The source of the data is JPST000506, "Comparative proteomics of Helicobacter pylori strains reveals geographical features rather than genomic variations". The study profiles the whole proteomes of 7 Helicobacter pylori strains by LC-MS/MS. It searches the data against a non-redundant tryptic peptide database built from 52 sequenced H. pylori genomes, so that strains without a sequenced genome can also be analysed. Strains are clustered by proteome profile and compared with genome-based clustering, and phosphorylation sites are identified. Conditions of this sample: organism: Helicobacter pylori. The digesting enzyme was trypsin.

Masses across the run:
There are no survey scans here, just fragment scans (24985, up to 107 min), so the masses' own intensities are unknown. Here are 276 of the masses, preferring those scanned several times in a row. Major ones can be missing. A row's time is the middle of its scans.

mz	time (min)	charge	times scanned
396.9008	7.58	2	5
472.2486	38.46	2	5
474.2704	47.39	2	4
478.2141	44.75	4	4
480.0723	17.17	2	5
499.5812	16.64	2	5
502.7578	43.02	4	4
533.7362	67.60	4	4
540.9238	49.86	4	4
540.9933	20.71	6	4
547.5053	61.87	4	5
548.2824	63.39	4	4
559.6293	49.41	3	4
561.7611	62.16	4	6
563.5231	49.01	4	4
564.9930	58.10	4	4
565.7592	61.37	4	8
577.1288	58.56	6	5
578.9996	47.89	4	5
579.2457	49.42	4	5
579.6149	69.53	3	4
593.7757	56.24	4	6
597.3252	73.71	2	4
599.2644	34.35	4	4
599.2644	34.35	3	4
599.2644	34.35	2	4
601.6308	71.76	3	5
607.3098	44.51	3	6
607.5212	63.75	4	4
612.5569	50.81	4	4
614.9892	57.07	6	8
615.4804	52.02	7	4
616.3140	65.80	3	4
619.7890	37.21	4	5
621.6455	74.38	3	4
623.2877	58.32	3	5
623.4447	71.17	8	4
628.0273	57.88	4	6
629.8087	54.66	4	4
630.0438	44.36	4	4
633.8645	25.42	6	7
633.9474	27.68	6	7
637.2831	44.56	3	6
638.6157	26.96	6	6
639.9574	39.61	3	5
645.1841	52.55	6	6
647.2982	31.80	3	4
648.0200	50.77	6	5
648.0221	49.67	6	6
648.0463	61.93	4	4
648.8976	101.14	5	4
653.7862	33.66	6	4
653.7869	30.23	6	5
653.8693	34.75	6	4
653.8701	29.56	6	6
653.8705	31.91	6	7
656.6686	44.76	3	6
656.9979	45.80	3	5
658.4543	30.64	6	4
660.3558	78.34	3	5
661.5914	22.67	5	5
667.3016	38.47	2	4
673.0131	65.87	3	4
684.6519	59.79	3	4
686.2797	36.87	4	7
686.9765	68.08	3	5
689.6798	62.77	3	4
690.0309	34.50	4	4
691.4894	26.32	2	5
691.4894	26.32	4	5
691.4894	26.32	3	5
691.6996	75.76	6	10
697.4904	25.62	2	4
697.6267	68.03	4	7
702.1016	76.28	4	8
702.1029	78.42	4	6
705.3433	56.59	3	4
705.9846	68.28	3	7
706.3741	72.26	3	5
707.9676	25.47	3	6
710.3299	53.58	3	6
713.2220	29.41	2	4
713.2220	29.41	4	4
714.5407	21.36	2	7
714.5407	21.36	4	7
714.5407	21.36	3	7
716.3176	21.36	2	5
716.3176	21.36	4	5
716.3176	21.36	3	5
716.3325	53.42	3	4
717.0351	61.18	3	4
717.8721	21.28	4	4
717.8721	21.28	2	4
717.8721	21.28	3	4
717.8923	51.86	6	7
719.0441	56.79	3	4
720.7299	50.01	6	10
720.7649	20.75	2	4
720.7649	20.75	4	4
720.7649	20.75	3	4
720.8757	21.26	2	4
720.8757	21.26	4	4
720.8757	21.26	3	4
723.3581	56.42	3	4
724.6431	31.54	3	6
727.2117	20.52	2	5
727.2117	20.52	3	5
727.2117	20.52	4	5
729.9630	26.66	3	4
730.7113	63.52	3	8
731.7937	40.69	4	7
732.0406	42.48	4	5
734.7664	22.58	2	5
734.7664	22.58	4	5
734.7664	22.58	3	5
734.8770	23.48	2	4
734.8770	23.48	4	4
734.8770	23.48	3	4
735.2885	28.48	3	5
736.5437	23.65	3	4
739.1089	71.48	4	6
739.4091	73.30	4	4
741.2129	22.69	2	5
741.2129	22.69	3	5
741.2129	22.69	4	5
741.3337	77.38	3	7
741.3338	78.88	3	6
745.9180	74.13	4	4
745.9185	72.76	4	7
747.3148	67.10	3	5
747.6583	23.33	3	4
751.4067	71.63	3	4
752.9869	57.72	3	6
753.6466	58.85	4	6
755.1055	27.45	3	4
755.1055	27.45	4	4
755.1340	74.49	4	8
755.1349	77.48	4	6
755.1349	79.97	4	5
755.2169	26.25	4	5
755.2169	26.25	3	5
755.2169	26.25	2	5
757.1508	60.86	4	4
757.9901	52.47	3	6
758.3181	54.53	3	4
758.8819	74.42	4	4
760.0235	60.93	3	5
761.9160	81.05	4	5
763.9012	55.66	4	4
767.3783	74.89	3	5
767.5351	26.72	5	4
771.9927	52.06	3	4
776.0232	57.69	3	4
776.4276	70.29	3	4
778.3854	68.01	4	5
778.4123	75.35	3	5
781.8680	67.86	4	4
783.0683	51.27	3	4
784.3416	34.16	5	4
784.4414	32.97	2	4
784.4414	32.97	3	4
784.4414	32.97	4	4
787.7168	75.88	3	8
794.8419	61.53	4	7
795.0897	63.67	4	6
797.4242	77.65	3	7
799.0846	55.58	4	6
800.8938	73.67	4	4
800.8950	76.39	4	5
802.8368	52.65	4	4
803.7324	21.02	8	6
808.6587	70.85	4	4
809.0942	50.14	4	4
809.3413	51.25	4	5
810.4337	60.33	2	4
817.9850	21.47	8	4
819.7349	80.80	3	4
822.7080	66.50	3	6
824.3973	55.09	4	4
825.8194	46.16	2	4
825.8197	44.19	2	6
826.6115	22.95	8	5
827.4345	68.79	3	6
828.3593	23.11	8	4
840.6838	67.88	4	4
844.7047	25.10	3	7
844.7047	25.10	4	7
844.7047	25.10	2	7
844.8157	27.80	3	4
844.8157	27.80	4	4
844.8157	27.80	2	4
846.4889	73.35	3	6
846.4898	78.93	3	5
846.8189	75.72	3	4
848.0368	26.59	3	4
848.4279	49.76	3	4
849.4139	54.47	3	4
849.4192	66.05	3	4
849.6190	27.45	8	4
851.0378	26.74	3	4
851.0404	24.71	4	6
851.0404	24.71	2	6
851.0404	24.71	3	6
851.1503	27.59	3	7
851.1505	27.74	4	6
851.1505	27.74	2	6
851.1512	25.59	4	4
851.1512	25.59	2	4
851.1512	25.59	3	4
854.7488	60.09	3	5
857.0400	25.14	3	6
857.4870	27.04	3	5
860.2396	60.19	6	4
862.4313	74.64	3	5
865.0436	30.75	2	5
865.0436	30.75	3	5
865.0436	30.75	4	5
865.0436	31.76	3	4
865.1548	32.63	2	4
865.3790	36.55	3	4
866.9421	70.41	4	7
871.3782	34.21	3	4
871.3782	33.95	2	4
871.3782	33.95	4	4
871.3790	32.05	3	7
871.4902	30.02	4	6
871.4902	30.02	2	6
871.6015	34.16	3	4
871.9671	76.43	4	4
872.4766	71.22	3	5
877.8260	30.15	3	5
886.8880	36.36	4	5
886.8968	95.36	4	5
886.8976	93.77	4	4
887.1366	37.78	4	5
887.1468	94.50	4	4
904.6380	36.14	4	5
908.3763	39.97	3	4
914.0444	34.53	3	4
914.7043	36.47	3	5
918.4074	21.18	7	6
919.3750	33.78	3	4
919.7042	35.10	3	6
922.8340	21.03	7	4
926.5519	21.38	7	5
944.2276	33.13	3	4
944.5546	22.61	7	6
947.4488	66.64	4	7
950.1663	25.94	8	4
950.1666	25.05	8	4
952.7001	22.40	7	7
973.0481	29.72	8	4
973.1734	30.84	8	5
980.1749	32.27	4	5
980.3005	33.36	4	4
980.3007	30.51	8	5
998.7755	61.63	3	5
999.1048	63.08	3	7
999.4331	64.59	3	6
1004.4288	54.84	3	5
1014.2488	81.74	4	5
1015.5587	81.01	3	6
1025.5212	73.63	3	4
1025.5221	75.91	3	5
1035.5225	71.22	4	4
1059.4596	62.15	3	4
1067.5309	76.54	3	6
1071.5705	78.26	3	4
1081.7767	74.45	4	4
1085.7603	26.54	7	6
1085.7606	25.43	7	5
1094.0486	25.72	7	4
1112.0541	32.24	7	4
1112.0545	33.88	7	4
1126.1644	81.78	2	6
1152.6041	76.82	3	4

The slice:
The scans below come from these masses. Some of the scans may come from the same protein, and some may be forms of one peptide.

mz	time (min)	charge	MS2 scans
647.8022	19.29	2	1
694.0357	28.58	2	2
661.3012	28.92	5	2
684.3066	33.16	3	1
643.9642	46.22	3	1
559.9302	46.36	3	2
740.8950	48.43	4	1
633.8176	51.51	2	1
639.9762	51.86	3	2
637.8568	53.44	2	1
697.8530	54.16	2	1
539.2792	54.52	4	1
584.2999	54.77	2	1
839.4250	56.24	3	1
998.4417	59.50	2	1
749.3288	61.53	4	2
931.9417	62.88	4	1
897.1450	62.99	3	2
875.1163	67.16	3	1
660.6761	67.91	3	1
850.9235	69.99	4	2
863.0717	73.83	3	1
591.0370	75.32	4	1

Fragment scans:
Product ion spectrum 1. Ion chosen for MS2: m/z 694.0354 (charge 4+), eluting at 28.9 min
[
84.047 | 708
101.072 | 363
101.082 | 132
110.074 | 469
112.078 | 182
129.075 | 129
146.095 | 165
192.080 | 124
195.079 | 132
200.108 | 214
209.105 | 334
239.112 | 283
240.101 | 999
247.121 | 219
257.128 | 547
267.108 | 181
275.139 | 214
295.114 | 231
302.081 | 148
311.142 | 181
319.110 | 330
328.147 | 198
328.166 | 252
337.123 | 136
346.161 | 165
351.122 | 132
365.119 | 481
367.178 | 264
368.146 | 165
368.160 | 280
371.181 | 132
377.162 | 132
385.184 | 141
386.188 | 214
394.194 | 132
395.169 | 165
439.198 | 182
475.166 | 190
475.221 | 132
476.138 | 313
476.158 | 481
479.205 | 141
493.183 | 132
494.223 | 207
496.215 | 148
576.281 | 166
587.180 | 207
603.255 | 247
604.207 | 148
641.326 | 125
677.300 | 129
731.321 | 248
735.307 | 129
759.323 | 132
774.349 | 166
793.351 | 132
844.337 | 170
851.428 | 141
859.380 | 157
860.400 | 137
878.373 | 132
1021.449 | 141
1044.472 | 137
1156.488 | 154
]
Shortlist: no peptide assigned

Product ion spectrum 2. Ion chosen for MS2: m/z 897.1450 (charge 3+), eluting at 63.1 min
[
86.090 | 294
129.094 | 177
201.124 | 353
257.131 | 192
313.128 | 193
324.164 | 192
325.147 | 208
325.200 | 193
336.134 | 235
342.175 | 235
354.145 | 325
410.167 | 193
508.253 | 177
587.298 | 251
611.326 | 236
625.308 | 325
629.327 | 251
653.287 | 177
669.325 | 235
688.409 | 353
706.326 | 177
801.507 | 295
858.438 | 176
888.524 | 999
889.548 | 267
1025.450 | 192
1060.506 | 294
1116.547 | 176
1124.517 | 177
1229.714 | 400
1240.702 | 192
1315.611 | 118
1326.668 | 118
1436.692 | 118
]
Shortlist: {"SDLGSVQNQMISTVNNISITQVNVK": "uncertain"}
Fragment ions:
669.33: b(7)-H2O
688.41: y(6)
801.51: y(7)
888.52: y(8)
1060.51: b(10)
1229.71: y(11)

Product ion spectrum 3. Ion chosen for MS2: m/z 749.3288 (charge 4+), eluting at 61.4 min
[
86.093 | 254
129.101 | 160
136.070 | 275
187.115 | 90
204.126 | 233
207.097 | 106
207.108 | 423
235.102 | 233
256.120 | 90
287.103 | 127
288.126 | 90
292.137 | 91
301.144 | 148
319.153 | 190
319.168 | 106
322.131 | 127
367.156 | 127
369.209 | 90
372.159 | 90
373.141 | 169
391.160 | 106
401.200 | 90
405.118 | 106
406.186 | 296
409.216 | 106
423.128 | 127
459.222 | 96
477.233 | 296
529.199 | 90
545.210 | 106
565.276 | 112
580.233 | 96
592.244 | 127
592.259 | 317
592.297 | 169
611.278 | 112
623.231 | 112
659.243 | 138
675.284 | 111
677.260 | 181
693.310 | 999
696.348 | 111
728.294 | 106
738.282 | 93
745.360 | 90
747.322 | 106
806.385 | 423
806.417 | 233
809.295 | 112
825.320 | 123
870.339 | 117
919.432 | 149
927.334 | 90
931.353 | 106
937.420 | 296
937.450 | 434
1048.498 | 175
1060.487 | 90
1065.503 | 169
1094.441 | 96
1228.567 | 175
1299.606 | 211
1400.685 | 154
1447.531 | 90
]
Shortlist: {"SFSSSGNNGGNGNGNINTAYQM(+15.99)LTDASDGK": "probable"}
Fragment ions:
129.10: y(1)-H2O
187.12: y(2)-NH3
204.13: y(2)
207.11: a(2)
235.10: b(2)
288.13: y(6)-NH3++
301.14: y(3)-H2O
319.17: y(3)
322.13: b(3)
373.14: internal SGNN
391.16: b(4)-H2O
401.20: internal LTDA
406.19: y(4)
459.22: y(5)-H2O
477.23: y(5)
592.26: y(6)
675.28: y(7)-H2O
693.31: y(7)
806.39: y(8)
1447.53: b(16)-NH3

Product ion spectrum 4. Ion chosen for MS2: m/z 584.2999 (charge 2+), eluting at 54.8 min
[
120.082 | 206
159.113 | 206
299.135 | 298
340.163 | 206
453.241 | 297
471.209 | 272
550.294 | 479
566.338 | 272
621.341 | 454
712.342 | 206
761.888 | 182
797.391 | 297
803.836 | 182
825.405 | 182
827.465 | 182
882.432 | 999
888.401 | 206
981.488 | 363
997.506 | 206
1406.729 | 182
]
Shortlist: {"SVVGGFAPFMR": "secure"}
Fragment ions:
120.08: imm. F
159.11: a(2)
453.24: y(3)
550.29: y(4)
621.34: y(5)
825.41: y(7)
882.43: y(8)
981.49: y(9)

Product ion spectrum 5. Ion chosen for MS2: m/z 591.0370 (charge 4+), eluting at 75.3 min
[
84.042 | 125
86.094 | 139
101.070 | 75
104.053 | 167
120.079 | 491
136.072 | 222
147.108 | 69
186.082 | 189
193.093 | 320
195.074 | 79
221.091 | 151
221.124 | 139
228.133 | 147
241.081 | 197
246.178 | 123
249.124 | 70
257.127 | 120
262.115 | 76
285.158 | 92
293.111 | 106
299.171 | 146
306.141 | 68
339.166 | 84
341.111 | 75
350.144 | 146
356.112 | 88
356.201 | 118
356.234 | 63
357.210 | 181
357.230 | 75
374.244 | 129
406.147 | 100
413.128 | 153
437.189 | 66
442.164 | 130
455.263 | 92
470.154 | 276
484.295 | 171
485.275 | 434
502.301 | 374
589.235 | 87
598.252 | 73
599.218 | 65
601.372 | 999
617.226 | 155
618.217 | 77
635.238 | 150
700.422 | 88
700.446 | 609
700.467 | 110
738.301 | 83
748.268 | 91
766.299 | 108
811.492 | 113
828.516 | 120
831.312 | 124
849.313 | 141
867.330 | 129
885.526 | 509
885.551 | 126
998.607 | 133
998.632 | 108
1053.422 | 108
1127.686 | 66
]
Shortlist: {"EEDGGFMTFGYELGQVVQQVK": "secure"}
Fragment ions:
86.09: imm. L/I
101.07: imm. Q
104.05: imm. M
120.08: imm. F
221.09: internal GY
228.13: internal QV
241.08: b(2)-H2O
246.18: y(2)
249.12: internal TF
257.13: internal QQ
285.16: internal GQV
293.11: internal YE
299.17: internal LGQ
350.14: internal GYE
356.11: b(3)-H2O
356.20: internal VQQ
356.23: y(3)-H2O
357.21: y(3)-NH3
374.24: y(3)
413.13: b(4)-H2O
437.19: internal GFMT
455.26: internal QVVQ
470.15: b(5)-H2O
484.30: y(4)-H2O
485.28: y(4)-NH3
502.30: y(4)
601.37: y(5)
617.23: b(6)-H2O
635.24: b(6)
700.45: y(6)
748.27: b(7)-H2O
766.30: b(7)
811.49: y(7)-NH3
828.52: y(7)
849.31: b(8)-H2O
867.33: b(8)
885.53: y(8)
998.61: y(9)
1053.42: b(10)-H2O
1127.69: y(10)

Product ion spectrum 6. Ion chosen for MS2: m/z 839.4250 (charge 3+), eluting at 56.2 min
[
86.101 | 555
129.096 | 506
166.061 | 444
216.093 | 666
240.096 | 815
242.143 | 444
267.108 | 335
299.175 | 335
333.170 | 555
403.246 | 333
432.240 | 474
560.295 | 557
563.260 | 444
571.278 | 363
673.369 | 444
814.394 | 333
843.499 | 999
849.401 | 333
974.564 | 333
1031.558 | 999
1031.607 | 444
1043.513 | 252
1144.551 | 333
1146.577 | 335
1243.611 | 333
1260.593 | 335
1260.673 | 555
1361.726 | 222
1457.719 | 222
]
Shortlist: {"SQANSLGQAIANTNDGMGIIQVADK": "probable"}
Fragment ions:
216.09: b(2)
242.14: internal IQ
333.17: y(3)
432.24: y(4)
560.30: y(5)
673.37: y(6)
843.50: y(8)
974.56: y(9)
1031.56: y(10)
1146.58: y(11)
1243.61: y(12)-NH3
1260.59: y(12)
1361.73: y(13)
1457.72: y(14)-H2O

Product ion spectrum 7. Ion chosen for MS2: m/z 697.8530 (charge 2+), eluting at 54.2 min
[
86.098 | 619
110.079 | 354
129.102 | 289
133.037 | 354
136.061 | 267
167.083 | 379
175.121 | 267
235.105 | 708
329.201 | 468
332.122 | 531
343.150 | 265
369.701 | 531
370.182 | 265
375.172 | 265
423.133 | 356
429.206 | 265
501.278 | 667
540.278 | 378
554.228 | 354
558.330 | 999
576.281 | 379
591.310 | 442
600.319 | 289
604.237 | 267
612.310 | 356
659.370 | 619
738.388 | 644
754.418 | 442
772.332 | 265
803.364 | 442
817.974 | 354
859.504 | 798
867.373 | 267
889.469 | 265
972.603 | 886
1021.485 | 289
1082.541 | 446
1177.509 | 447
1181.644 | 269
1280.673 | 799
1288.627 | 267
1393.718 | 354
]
Shortlist: {"DFC(+57.02)ISITPSNLK": "probable"}
Fragment ions:
86.10: imm. L/I
129.10: y(1)-H2O
235.11: a(2)
423.13: b(3)
558.33: y(5)
659.37: y(6)
754.42: y(7)-H2O
859.50: y(8)
972.60: y(9)
1021.49: b(9)

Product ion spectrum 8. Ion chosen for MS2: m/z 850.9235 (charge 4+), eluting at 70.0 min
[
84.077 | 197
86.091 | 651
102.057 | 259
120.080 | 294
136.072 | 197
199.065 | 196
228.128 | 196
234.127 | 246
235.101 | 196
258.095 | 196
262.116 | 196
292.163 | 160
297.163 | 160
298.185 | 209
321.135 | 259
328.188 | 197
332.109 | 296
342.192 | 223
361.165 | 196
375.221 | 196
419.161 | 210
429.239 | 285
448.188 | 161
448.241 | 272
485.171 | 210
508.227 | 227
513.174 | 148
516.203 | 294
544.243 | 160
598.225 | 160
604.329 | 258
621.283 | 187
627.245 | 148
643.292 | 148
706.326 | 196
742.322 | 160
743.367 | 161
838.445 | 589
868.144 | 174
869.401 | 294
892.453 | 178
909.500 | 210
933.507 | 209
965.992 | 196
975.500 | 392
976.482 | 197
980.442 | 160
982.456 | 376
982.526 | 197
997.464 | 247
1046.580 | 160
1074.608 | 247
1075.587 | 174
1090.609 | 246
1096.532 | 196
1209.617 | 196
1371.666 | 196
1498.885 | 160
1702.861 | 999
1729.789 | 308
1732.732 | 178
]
Shortlist: {"VIDM(+15.99)SSGYLNLNFVEPSSEDIVHSFGVDVSK": "probable"}
Fragment ions:
102.06: imm. E
120.08: imm. F
328.19: b(3)
448.24: y(4)
516.20: internal PSSED
544.24: b(5)-H2O
604.33: y(6)
706.33: b(7)
838.45: y(8)
869.40: b(8)
965.99: y(18)++
975.50: y(9)
982.46: b(9)
1074.61: y(10)
1096.53: b(10)
1209.62: b(11)
1702.86: y(16)

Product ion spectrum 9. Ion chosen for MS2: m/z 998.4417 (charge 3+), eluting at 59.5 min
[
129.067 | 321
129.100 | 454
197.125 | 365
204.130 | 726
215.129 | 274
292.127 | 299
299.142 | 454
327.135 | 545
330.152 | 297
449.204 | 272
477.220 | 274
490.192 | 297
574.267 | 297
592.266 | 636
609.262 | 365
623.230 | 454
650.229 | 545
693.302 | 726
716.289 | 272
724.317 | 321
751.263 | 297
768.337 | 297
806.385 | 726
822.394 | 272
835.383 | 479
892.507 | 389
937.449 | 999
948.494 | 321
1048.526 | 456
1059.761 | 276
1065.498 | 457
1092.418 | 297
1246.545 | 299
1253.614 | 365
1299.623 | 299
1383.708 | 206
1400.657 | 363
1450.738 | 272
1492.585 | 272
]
Shortlist: {"SSSGNNGGSSGNGTSQITTAYQMLTDASDGK": "probable"}
Fragment ions:
129.10: y(1)-H2O
204.13: y(2)
477.22: y(5)
574.27: y(6)-H2O
592.27: y(6)
693.30: y(7)
806.39: y(8)
937.45: y(9)
1065.50: y(10)
1299.62: y(12)
1400.66: y(13)
1492.59: b(17)

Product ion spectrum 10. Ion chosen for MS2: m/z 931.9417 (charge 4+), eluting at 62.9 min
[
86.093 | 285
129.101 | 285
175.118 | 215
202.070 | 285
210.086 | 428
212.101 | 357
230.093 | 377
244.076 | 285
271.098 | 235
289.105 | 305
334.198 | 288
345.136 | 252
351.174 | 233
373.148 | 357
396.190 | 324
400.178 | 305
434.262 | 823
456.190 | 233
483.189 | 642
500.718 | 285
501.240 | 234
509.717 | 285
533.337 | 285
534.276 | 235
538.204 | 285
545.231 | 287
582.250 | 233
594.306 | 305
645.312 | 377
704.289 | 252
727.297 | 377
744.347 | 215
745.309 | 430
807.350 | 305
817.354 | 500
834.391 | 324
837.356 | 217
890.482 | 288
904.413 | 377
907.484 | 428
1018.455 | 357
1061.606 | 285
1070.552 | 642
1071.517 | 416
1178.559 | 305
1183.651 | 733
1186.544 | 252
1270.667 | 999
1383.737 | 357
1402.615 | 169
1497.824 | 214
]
Shortlist: {"QC(+57.02)GATTSGATTAAATSNSPC(+57.02)FQGNLSLYNEMVSSIK": "uncertain"}
Fragment ions:
271.10: b(2)-H2O
289.11: b(2)
345.14: internal SPC(+57.02)
434.26: y(4)
533.34: y(5)
538.20: internal YNEM
745.31: b(8)-H2O
817.35: b(9)-NH3
834.39: b(9)
890.48: y(8)-NH3
907.48: y(8)
1018.46: b(11)-H2O
1070.55: y(9)
1178.56: b(13)
1183.65: y(10)
1270.67: y(11)
1383.74: y(12)
1497.82: y(13)

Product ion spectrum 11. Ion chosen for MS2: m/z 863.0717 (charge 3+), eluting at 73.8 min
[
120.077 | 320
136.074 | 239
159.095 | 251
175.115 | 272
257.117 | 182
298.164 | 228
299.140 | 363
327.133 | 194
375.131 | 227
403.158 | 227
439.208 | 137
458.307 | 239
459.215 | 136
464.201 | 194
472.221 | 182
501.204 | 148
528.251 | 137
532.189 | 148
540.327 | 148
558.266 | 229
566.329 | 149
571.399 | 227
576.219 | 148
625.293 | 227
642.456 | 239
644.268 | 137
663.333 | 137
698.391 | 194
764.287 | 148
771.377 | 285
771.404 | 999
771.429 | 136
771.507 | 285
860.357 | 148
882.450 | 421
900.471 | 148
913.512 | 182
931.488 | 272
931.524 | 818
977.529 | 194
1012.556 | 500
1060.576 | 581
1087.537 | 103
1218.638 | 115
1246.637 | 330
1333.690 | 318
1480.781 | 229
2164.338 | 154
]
Shortlist: {"YYSESYNEAFSWEC(+57.02)EALALVR": "secure"}
Fragment ions:
136.07: imm. Y
159.10: imm. W
175.12: y(1)
299.14: a(2)
327.13: b(2)
458.31: y(4)
571.40: y(5)
642.46: y(6)
771.51: y(7)
913.51: y(8)-H2O
931.49: y(8)
1060.58: y(9)
1087.54: y(18)++
1246.64: y(10)
1333.69: y(11)
1480.78: y(12)

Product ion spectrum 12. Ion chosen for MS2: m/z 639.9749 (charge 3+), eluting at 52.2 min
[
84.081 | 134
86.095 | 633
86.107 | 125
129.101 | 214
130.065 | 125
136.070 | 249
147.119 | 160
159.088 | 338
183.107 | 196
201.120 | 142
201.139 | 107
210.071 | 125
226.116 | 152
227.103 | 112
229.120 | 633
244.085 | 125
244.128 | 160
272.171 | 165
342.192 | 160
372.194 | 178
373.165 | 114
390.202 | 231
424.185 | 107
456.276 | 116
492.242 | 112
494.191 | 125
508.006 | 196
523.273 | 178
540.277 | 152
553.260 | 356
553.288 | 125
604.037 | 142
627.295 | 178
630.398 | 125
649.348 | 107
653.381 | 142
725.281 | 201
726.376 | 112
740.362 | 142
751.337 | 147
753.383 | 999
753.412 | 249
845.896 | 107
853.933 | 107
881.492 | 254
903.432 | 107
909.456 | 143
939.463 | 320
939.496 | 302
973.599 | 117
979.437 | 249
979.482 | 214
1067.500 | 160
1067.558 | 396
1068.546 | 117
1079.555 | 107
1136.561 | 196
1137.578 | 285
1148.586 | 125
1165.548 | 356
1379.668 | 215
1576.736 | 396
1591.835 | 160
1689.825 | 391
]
Shortlist: {"LDIVDKS(+79.97)GAWLSYQDK": "secure"}
Fragment ions:
84.08: imm. K-NH3
86.10: imm. L/I
129.10: y(1)-H2O
147.12: y(1)
201.12: a(2)
229.12: b(2)
244.13: y(2)-H2O
342.19: b(3)
372.19: y(3)-H2O
373.17: y(3)-NH3
390.20: y(3)
492.24: internal LSYQ
494.19: internal SYQD
553.26: y(4)
753.38: y(6)
753.41: b(7)-H3PO4
853.93: y(15)-H3PO4++
881.49: b(9)-H3PO4
939.46: y(7)
979.44: b(9)
1067.50: y(9)
1067.56: b(10)-H3PO4
1068.55: b(10)-H3PO4 isotope
1136.56: y(10)-H3PO4
1165.55: b(10)
1379.67: y(12)-H3PO4
1576.74: y(13)
1591.84: y(14)-H3PO4
1689.83: y(14)

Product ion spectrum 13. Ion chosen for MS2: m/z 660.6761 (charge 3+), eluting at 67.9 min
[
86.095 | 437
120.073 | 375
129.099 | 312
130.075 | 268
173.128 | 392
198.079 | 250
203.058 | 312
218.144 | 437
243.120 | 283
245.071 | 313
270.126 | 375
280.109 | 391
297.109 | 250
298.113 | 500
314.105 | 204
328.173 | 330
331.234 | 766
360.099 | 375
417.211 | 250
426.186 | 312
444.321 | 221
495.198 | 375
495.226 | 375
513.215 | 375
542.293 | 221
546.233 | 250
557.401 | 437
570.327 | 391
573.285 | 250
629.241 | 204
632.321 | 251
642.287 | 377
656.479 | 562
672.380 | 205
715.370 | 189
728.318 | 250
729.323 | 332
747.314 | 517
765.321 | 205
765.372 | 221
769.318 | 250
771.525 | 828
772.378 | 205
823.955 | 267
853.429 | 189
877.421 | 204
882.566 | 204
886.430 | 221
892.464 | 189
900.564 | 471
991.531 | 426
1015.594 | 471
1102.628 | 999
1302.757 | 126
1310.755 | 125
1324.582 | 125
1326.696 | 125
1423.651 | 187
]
Shortlist: {"EWQSFSLSDEDVLILAK": "secure"}
Fragment ions:
86.10: imm. L/I
218.14: y(2)
298.11: b(2)-H2O
331.23: y(3)
426.19: b(3)-H2O
444.32: y(4)
513.22: b(4)-H2O
557.40: y(5)
656.48: y(6)
747.31: b(6)-H2O
765.32: b(6)
771.53: y(7)
823.96: y(15)-H2O++
882.57: y(8)-H2O
900.56: y(8)
1015.59: y(9)
1102.63: y(10)
1302.76: y(12)
1324.58: b(11)
1423.65: b(12)

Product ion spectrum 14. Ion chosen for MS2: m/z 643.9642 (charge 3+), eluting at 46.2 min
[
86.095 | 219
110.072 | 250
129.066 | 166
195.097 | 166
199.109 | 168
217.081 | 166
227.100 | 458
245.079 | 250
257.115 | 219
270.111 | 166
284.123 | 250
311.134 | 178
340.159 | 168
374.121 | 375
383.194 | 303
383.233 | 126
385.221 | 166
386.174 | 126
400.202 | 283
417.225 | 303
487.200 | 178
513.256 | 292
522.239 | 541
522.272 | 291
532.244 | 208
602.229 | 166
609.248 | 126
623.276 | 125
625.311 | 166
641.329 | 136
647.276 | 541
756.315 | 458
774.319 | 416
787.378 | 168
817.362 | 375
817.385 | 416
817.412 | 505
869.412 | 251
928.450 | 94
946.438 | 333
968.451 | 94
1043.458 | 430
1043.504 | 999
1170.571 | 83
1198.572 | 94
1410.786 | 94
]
Shortlist: {"DEEIDATIPEGIDDQNR": "secure"}
Fragment ions:
86.10: imm. L/I
199.11: internal PE-CO
217.08: a(2)
227.10: internal PE
245.08: b(2)
284.12: internal PEG
374.12: b(3)
383.23: internal ATIP
400.20: y(3)-NH3
417.23: y(3)
487.20: b(4)
513.26: y(9)-H2O++
522.24: y(9)++
532.24: y(4)
602.23: b(5)
647.28: y(5)
756.32: b(7)-H2O
774.32: b(7)
817.39: y(7)
869.41: b(8)-H2O
946.44: y(8)
1043.46: y(9)

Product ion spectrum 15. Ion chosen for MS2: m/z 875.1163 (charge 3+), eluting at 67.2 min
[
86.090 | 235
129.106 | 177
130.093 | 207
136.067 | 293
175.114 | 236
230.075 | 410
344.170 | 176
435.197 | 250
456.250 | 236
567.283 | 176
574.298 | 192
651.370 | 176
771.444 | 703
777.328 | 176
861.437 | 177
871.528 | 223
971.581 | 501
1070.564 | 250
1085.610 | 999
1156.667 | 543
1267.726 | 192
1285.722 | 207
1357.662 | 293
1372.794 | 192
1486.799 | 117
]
Shortlist: {"NNILGQSGSYAM(+15.99)SQANTVQQNILR": "uncertain"}
Fragment ions:
175.11: y(1)
771.44: y(6)
971.58: y(8)
1085.61: y(9)
1156.67: y(10)

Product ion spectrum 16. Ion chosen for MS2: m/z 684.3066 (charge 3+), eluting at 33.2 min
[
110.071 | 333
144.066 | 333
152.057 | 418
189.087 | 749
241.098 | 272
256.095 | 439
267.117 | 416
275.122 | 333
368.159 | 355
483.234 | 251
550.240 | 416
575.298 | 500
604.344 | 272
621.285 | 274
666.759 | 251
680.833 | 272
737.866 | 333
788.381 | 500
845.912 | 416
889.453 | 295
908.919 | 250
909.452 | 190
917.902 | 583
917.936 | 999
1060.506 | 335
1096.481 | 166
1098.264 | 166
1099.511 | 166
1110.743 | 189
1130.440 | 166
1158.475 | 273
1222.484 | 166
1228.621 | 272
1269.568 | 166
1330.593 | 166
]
Shortlist: {"DTGSDTNN(+0.98)GKENEIEEAVK": "favoured"}
Fragment ions:
189.09: a(2)
256.10: b(3)-H2O
575.30: y(5)
680.83: y(12)++
737.87: y(13)++
788.38: y(14)++
845.91: y(15)++
908.92: y(17)-H2O++
917.90: y(17)++
1060.51: y(9)
1228.62: y(11)-NH3

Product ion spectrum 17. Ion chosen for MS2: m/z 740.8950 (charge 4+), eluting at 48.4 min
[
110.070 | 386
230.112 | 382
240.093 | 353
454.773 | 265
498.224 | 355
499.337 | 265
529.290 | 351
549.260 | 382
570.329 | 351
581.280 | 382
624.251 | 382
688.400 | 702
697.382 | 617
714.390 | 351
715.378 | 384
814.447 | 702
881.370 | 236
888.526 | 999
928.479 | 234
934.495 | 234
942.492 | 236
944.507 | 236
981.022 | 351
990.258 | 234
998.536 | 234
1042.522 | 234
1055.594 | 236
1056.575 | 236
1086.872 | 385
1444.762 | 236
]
Shortlist: {"VRSDLGSVQNQM(+15.99)ISTVNNISITQVNVK": "probable"}
Fragment ions:
230.11: internal TQ
570.33: y(5)-NH3
688.40: y(6)
697.38: b(7)-H2O
715.38: b(7)
814.45: b(8)
888.53: y(8)
942.49: b(9)
944.51: y(17)-NH3++
1056.58: b(10)
1444.76: b(13)

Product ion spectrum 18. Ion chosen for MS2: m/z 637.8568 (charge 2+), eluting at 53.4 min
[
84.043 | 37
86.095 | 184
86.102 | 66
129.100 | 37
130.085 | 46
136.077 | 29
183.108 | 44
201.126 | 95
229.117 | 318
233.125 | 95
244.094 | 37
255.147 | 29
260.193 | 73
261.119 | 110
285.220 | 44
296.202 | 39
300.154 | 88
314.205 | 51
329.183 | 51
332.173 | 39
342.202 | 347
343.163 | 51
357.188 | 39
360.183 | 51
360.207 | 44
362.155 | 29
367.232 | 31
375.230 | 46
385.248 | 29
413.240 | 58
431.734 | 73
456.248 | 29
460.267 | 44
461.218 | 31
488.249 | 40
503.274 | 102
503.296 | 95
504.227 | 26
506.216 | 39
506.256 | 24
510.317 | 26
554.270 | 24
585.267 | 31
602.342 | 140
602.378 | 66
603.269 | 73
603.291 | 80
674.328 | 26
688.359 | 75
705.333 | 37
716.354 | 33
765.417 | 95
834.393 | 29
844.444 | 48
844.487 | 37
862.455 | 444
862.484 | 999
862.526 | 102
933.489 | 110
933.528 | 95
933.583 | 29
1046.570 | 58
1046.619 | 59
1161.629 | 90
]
Shortlist: {"IDLAPYVGADLK": "secure"}
Fragment ions:
86.10: imm. L/I
129.10: y(1)-H2O
130.09: y(1)-NH3
136.08: imm. Y
201.13: a(2)
229.12: b(2)
233.13: internal PY-CO
244.09: internal GAD
260.19: y(2)
261.12: internal PY
300.15: internal DLA
314.21: a(3)
342.20: b(3)
343.16: internal VGAD
375.23: y(3)
385.25: a(4)
413.24: b(4)
431.73: y(8)++
488.25: internal PYVGA
503.27: y(5)
602.34: y(6)
603.27: internal PYVGAD
765.42: y(7)
844.44: y(8)-H2O
862.46: y(8)
933.49: y(9)
1046.57: y(10)
1161.63: y(11)

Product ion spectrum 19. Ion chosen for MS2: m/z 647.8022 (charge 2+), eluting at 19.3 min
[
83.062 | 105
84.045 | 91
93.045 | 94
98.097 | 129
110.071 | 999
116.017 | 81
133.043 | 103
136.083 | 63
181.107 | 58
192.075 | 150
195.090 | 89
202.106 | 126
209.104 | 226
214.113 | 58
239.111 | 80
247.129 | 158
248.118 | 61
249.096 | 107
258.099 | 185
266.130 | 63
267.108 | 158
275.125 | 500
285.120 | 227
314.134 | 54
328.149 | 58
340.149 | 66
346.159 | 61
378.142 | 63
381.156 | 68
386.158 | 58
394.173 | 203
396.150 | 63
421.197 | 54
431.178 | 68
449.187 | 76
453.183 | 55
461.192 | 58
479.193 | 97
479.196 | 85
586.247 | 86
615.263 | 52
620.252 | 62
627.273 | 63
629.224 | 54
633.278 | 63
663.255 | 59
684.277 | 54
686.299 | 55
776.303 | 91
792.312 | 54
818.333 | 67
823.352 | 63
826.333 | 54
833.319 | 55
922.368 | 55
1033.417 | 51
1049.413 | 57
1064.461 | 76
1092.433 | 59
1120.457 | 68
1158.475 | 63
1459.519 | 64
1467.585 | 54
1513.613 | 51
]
Shortlist: no reliable match

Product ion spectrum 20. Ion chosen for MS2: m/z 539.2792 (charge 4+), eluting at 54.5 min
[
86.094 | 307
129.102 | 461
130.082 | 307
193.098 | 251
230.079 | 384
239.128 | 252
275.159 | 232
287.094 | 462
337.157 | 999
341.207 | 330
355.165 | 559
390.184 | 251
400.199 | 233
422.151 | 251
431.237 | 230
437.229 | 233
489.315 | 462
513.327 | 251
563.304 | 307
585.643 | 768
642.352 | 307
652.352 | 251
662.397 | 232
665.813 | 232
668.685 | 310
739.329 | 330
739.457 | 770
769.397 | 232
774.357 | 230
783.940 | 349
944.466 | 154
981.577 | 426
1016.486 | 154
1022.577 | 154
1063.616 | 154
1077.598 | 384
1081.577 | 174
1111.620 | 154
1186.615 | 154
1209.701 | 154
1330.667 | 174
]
Shortlist: {"DNGIGMDKNDLIEHLGTIAK": "probable"}
Fragment ions:
86.09: imm. L/I
129.10: y(1)-H2O
230.08: b(2)
287.09: b(3)
400.20: b(4)
489.32: y(5)
585.64: y(16)+++
642.35: y(18)+++
662.40: y(12)++
739.46: y(7)
783.94: y(14)++
981.58: y(9)
1209.70: y(11)

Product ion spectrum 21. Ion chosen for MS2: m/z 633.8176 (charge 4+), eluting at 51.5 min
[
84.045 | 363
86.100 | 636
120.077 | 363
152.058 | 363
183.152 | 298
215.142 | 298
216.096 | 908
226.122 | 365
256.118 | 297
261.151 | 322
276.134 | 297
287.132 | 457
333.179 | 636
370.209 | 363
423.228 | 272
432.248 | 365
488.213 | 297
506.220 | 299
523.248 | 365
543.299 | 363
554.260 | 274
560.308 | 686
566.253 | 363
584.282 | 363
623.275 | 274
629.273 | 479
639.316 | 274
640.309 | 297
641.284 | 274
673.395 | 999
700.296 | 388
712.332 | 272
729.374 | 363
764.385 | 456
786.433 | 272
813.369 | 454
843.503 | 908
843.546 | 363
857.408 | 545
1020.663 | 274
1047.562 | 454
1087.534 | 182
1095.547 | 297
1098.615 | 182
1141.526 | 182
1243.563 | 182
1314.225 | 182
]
Compared with scan 6, the neutral mass is about 15.99 Da heavier. Recurring here: scan 6's b(2), y(3), y(4), y(5) and y(8). Shifted by that mass: that scan's y(10) to 1047.56.
Shortlist: {"SQANSLGQAIANTNDGM(+15.99)GIIQVADK": "probable"}
Fragment ions:
84.05: imm. Q-NH3
216.10: b(2)
287.13: b(3)
333.18: y(3)
370.21: internal LGQA
432.25: y(4)
488.21: b(5)
560.31: y(5)
584.28: b(6)-NH3
640.31: b(7)-H2O
641.28: b(7)-NH3
673.40: y(6)
843.50: y(8)
857.41: b(9)
1047.56: y(10)

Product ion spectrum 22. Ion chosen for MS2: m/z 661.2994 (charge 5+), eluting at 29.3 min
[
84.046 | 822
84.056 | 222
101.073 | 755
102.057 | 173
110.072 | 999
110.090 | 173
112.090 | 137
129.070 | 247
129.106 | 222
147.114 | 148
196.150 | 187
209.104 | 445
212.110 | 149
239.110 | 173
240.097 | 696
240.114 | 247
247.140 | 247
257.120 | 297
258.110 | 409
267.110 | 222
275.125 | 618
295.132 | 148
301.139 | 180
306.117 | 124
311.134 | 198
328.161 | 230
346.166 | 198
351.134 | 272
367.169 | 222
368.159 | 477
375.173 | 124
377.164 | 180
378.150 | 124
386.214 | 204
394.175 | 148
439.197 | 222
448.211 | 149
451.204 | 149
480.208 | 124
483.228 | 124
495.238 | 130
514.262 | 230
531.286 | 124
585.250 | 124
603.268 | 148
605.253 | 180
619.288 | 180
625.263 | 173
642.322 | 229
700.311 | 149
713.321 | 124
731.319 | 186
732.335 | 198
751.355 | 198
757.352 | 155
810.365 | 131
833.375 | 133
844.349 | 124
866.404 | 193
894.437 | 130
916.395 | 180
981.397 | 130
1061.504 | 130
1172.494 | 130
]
Shortlist: unassigned

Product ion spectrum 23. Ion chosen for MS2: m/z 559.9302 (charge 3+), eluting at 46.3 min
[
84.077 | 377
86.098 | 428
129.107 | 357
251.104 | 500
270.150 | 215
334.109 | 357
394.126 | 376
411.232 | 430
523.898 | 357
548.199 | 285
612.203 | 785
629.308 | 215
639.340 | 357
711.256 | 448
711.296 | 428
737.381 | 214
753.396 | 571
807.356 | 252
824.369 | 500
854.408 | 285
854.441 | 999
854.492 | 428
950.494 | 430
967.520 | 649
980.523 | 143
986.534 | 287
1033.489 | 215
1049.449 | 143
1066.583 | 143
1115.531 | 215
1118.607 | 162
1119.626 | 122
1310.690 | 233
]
Shortlist: {"DYDM(+15.99)AVITNDIYTK": "secure"}
Fragment ions:
86.10: imm. L/I
251.10: a(2)
334.11: internal DM(+15.99)A
394.13: b(3)
411.23: y(3)
548.20: b(5)-CH4SO
612.20: b(5)
639.34: y(5)
711.26: b(6)
753.40: y(6)
824.37: b(7)
854.44: y(7)
950.49: y(8)-NH3
967.52: y(8)
1066.58: y(9)
1119.63: y(10)-H2O

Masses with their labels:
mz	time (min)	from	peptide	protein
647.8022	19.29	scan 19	unknown	-
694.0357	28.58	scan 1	unknown	-
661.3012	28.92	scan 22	unknown	-
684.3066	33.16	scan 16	DTGSDTNN(+0.98)GKENEIEEAVK (uncertain)	cheAY, if the peptide is right
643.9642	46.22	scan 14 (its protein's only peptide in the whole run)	DEEIDATIPEGIDDQNR	dnaJ (rests on one peptide)
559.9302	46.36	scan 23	DYDM(+15.99)AVITNDIYTK	ureG
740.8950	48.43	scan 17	VRSDLGSVQNQM(+15.99)ISTVNNISITQVNVK	flaA
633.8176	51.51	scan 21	SQANSLGQAIANTNDGM(+15.99)GIIQVADK	a variant or close relative of flaA
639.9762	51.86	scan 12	LDIVDKS(+79.97)GAWLSYQDK	recA
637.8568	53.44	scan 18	IDLAPYVGADLK	ureG
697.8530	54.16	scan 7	DFC(+57.02)ISITPSNLK	lon
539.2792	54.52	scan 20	DNGIGMDKNDLIEHLGTIAK	htpG
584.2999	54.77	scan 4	SVVGGFAPFMR	Enoyl-ACP reductase (A0A1Q4N084)
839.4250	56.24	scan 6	SQANSLGQAIANTNDGMGIIQVADK	a variant or close relative of flaA
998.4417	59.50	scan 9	SSSGNNGGSSGNGTSQITTAYQMLTDASDGK	hopL
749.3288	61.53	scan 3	SFSSSGNNGGNGNGNINTAYQM(+15.99)LTDASDGK	a variant or close relative of hopL
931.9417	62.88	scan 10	QC(+57.02)GATTSGATTAAATSNSPC(+57.02)FQGNLSLYNEMVSSIK (uncertain)	a variant or close relative of alpB, if the peptide is right
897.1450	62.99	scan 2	SDLGSVQNQMISTVNNISITQVNVK (uncertain)	flaA, if the peptide is right
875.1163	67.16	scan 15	NNILGQSGSYAM(+15.99)SQANTVQQNILR (uncertain)	a variant or close relative of flaA, if the peptide is right
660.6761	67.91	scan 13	EWQSFSLSDEDVLILAK	ppsA
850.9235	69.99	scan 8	VIDM(+15.99)SSGYLNLNFVEPSSEDIVHSFGVDVSK	a variant or close relative of Neuraminyllactose-binding hemagglutinin (A0AAD1G3T1)
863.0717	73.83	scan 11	YYSESYNEAFSWEC(+57.02)EALALVR	ppsA
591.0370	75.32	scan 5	EEDGGFMTFGYELGQVVQQVK	alpB

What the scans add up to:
- Scans 3 and 9: 2 peptides of Hop family outer membrane protein HopL (hopL, A0A7K1P0T8) or of its close relatives.
- Scans 6, 17 and 21: 2 peptides of Flagellin A (flaA, P0A0S1) or of its close relatives. Scans 2 and 15 may belong here too.
- Scans 11 and 13: 2 peptides of Phosphoenolpyruvate synthase (ppsA, P56070). These scans cover residues 283-299 and 623-643 of its 812 residues.
- Scans 18 and 23: 2 peptides of Urease accessory protein UreG (ureG, Q9ZMZ7). These scans cover residues 28-41 and 147-158 of its 199 residues.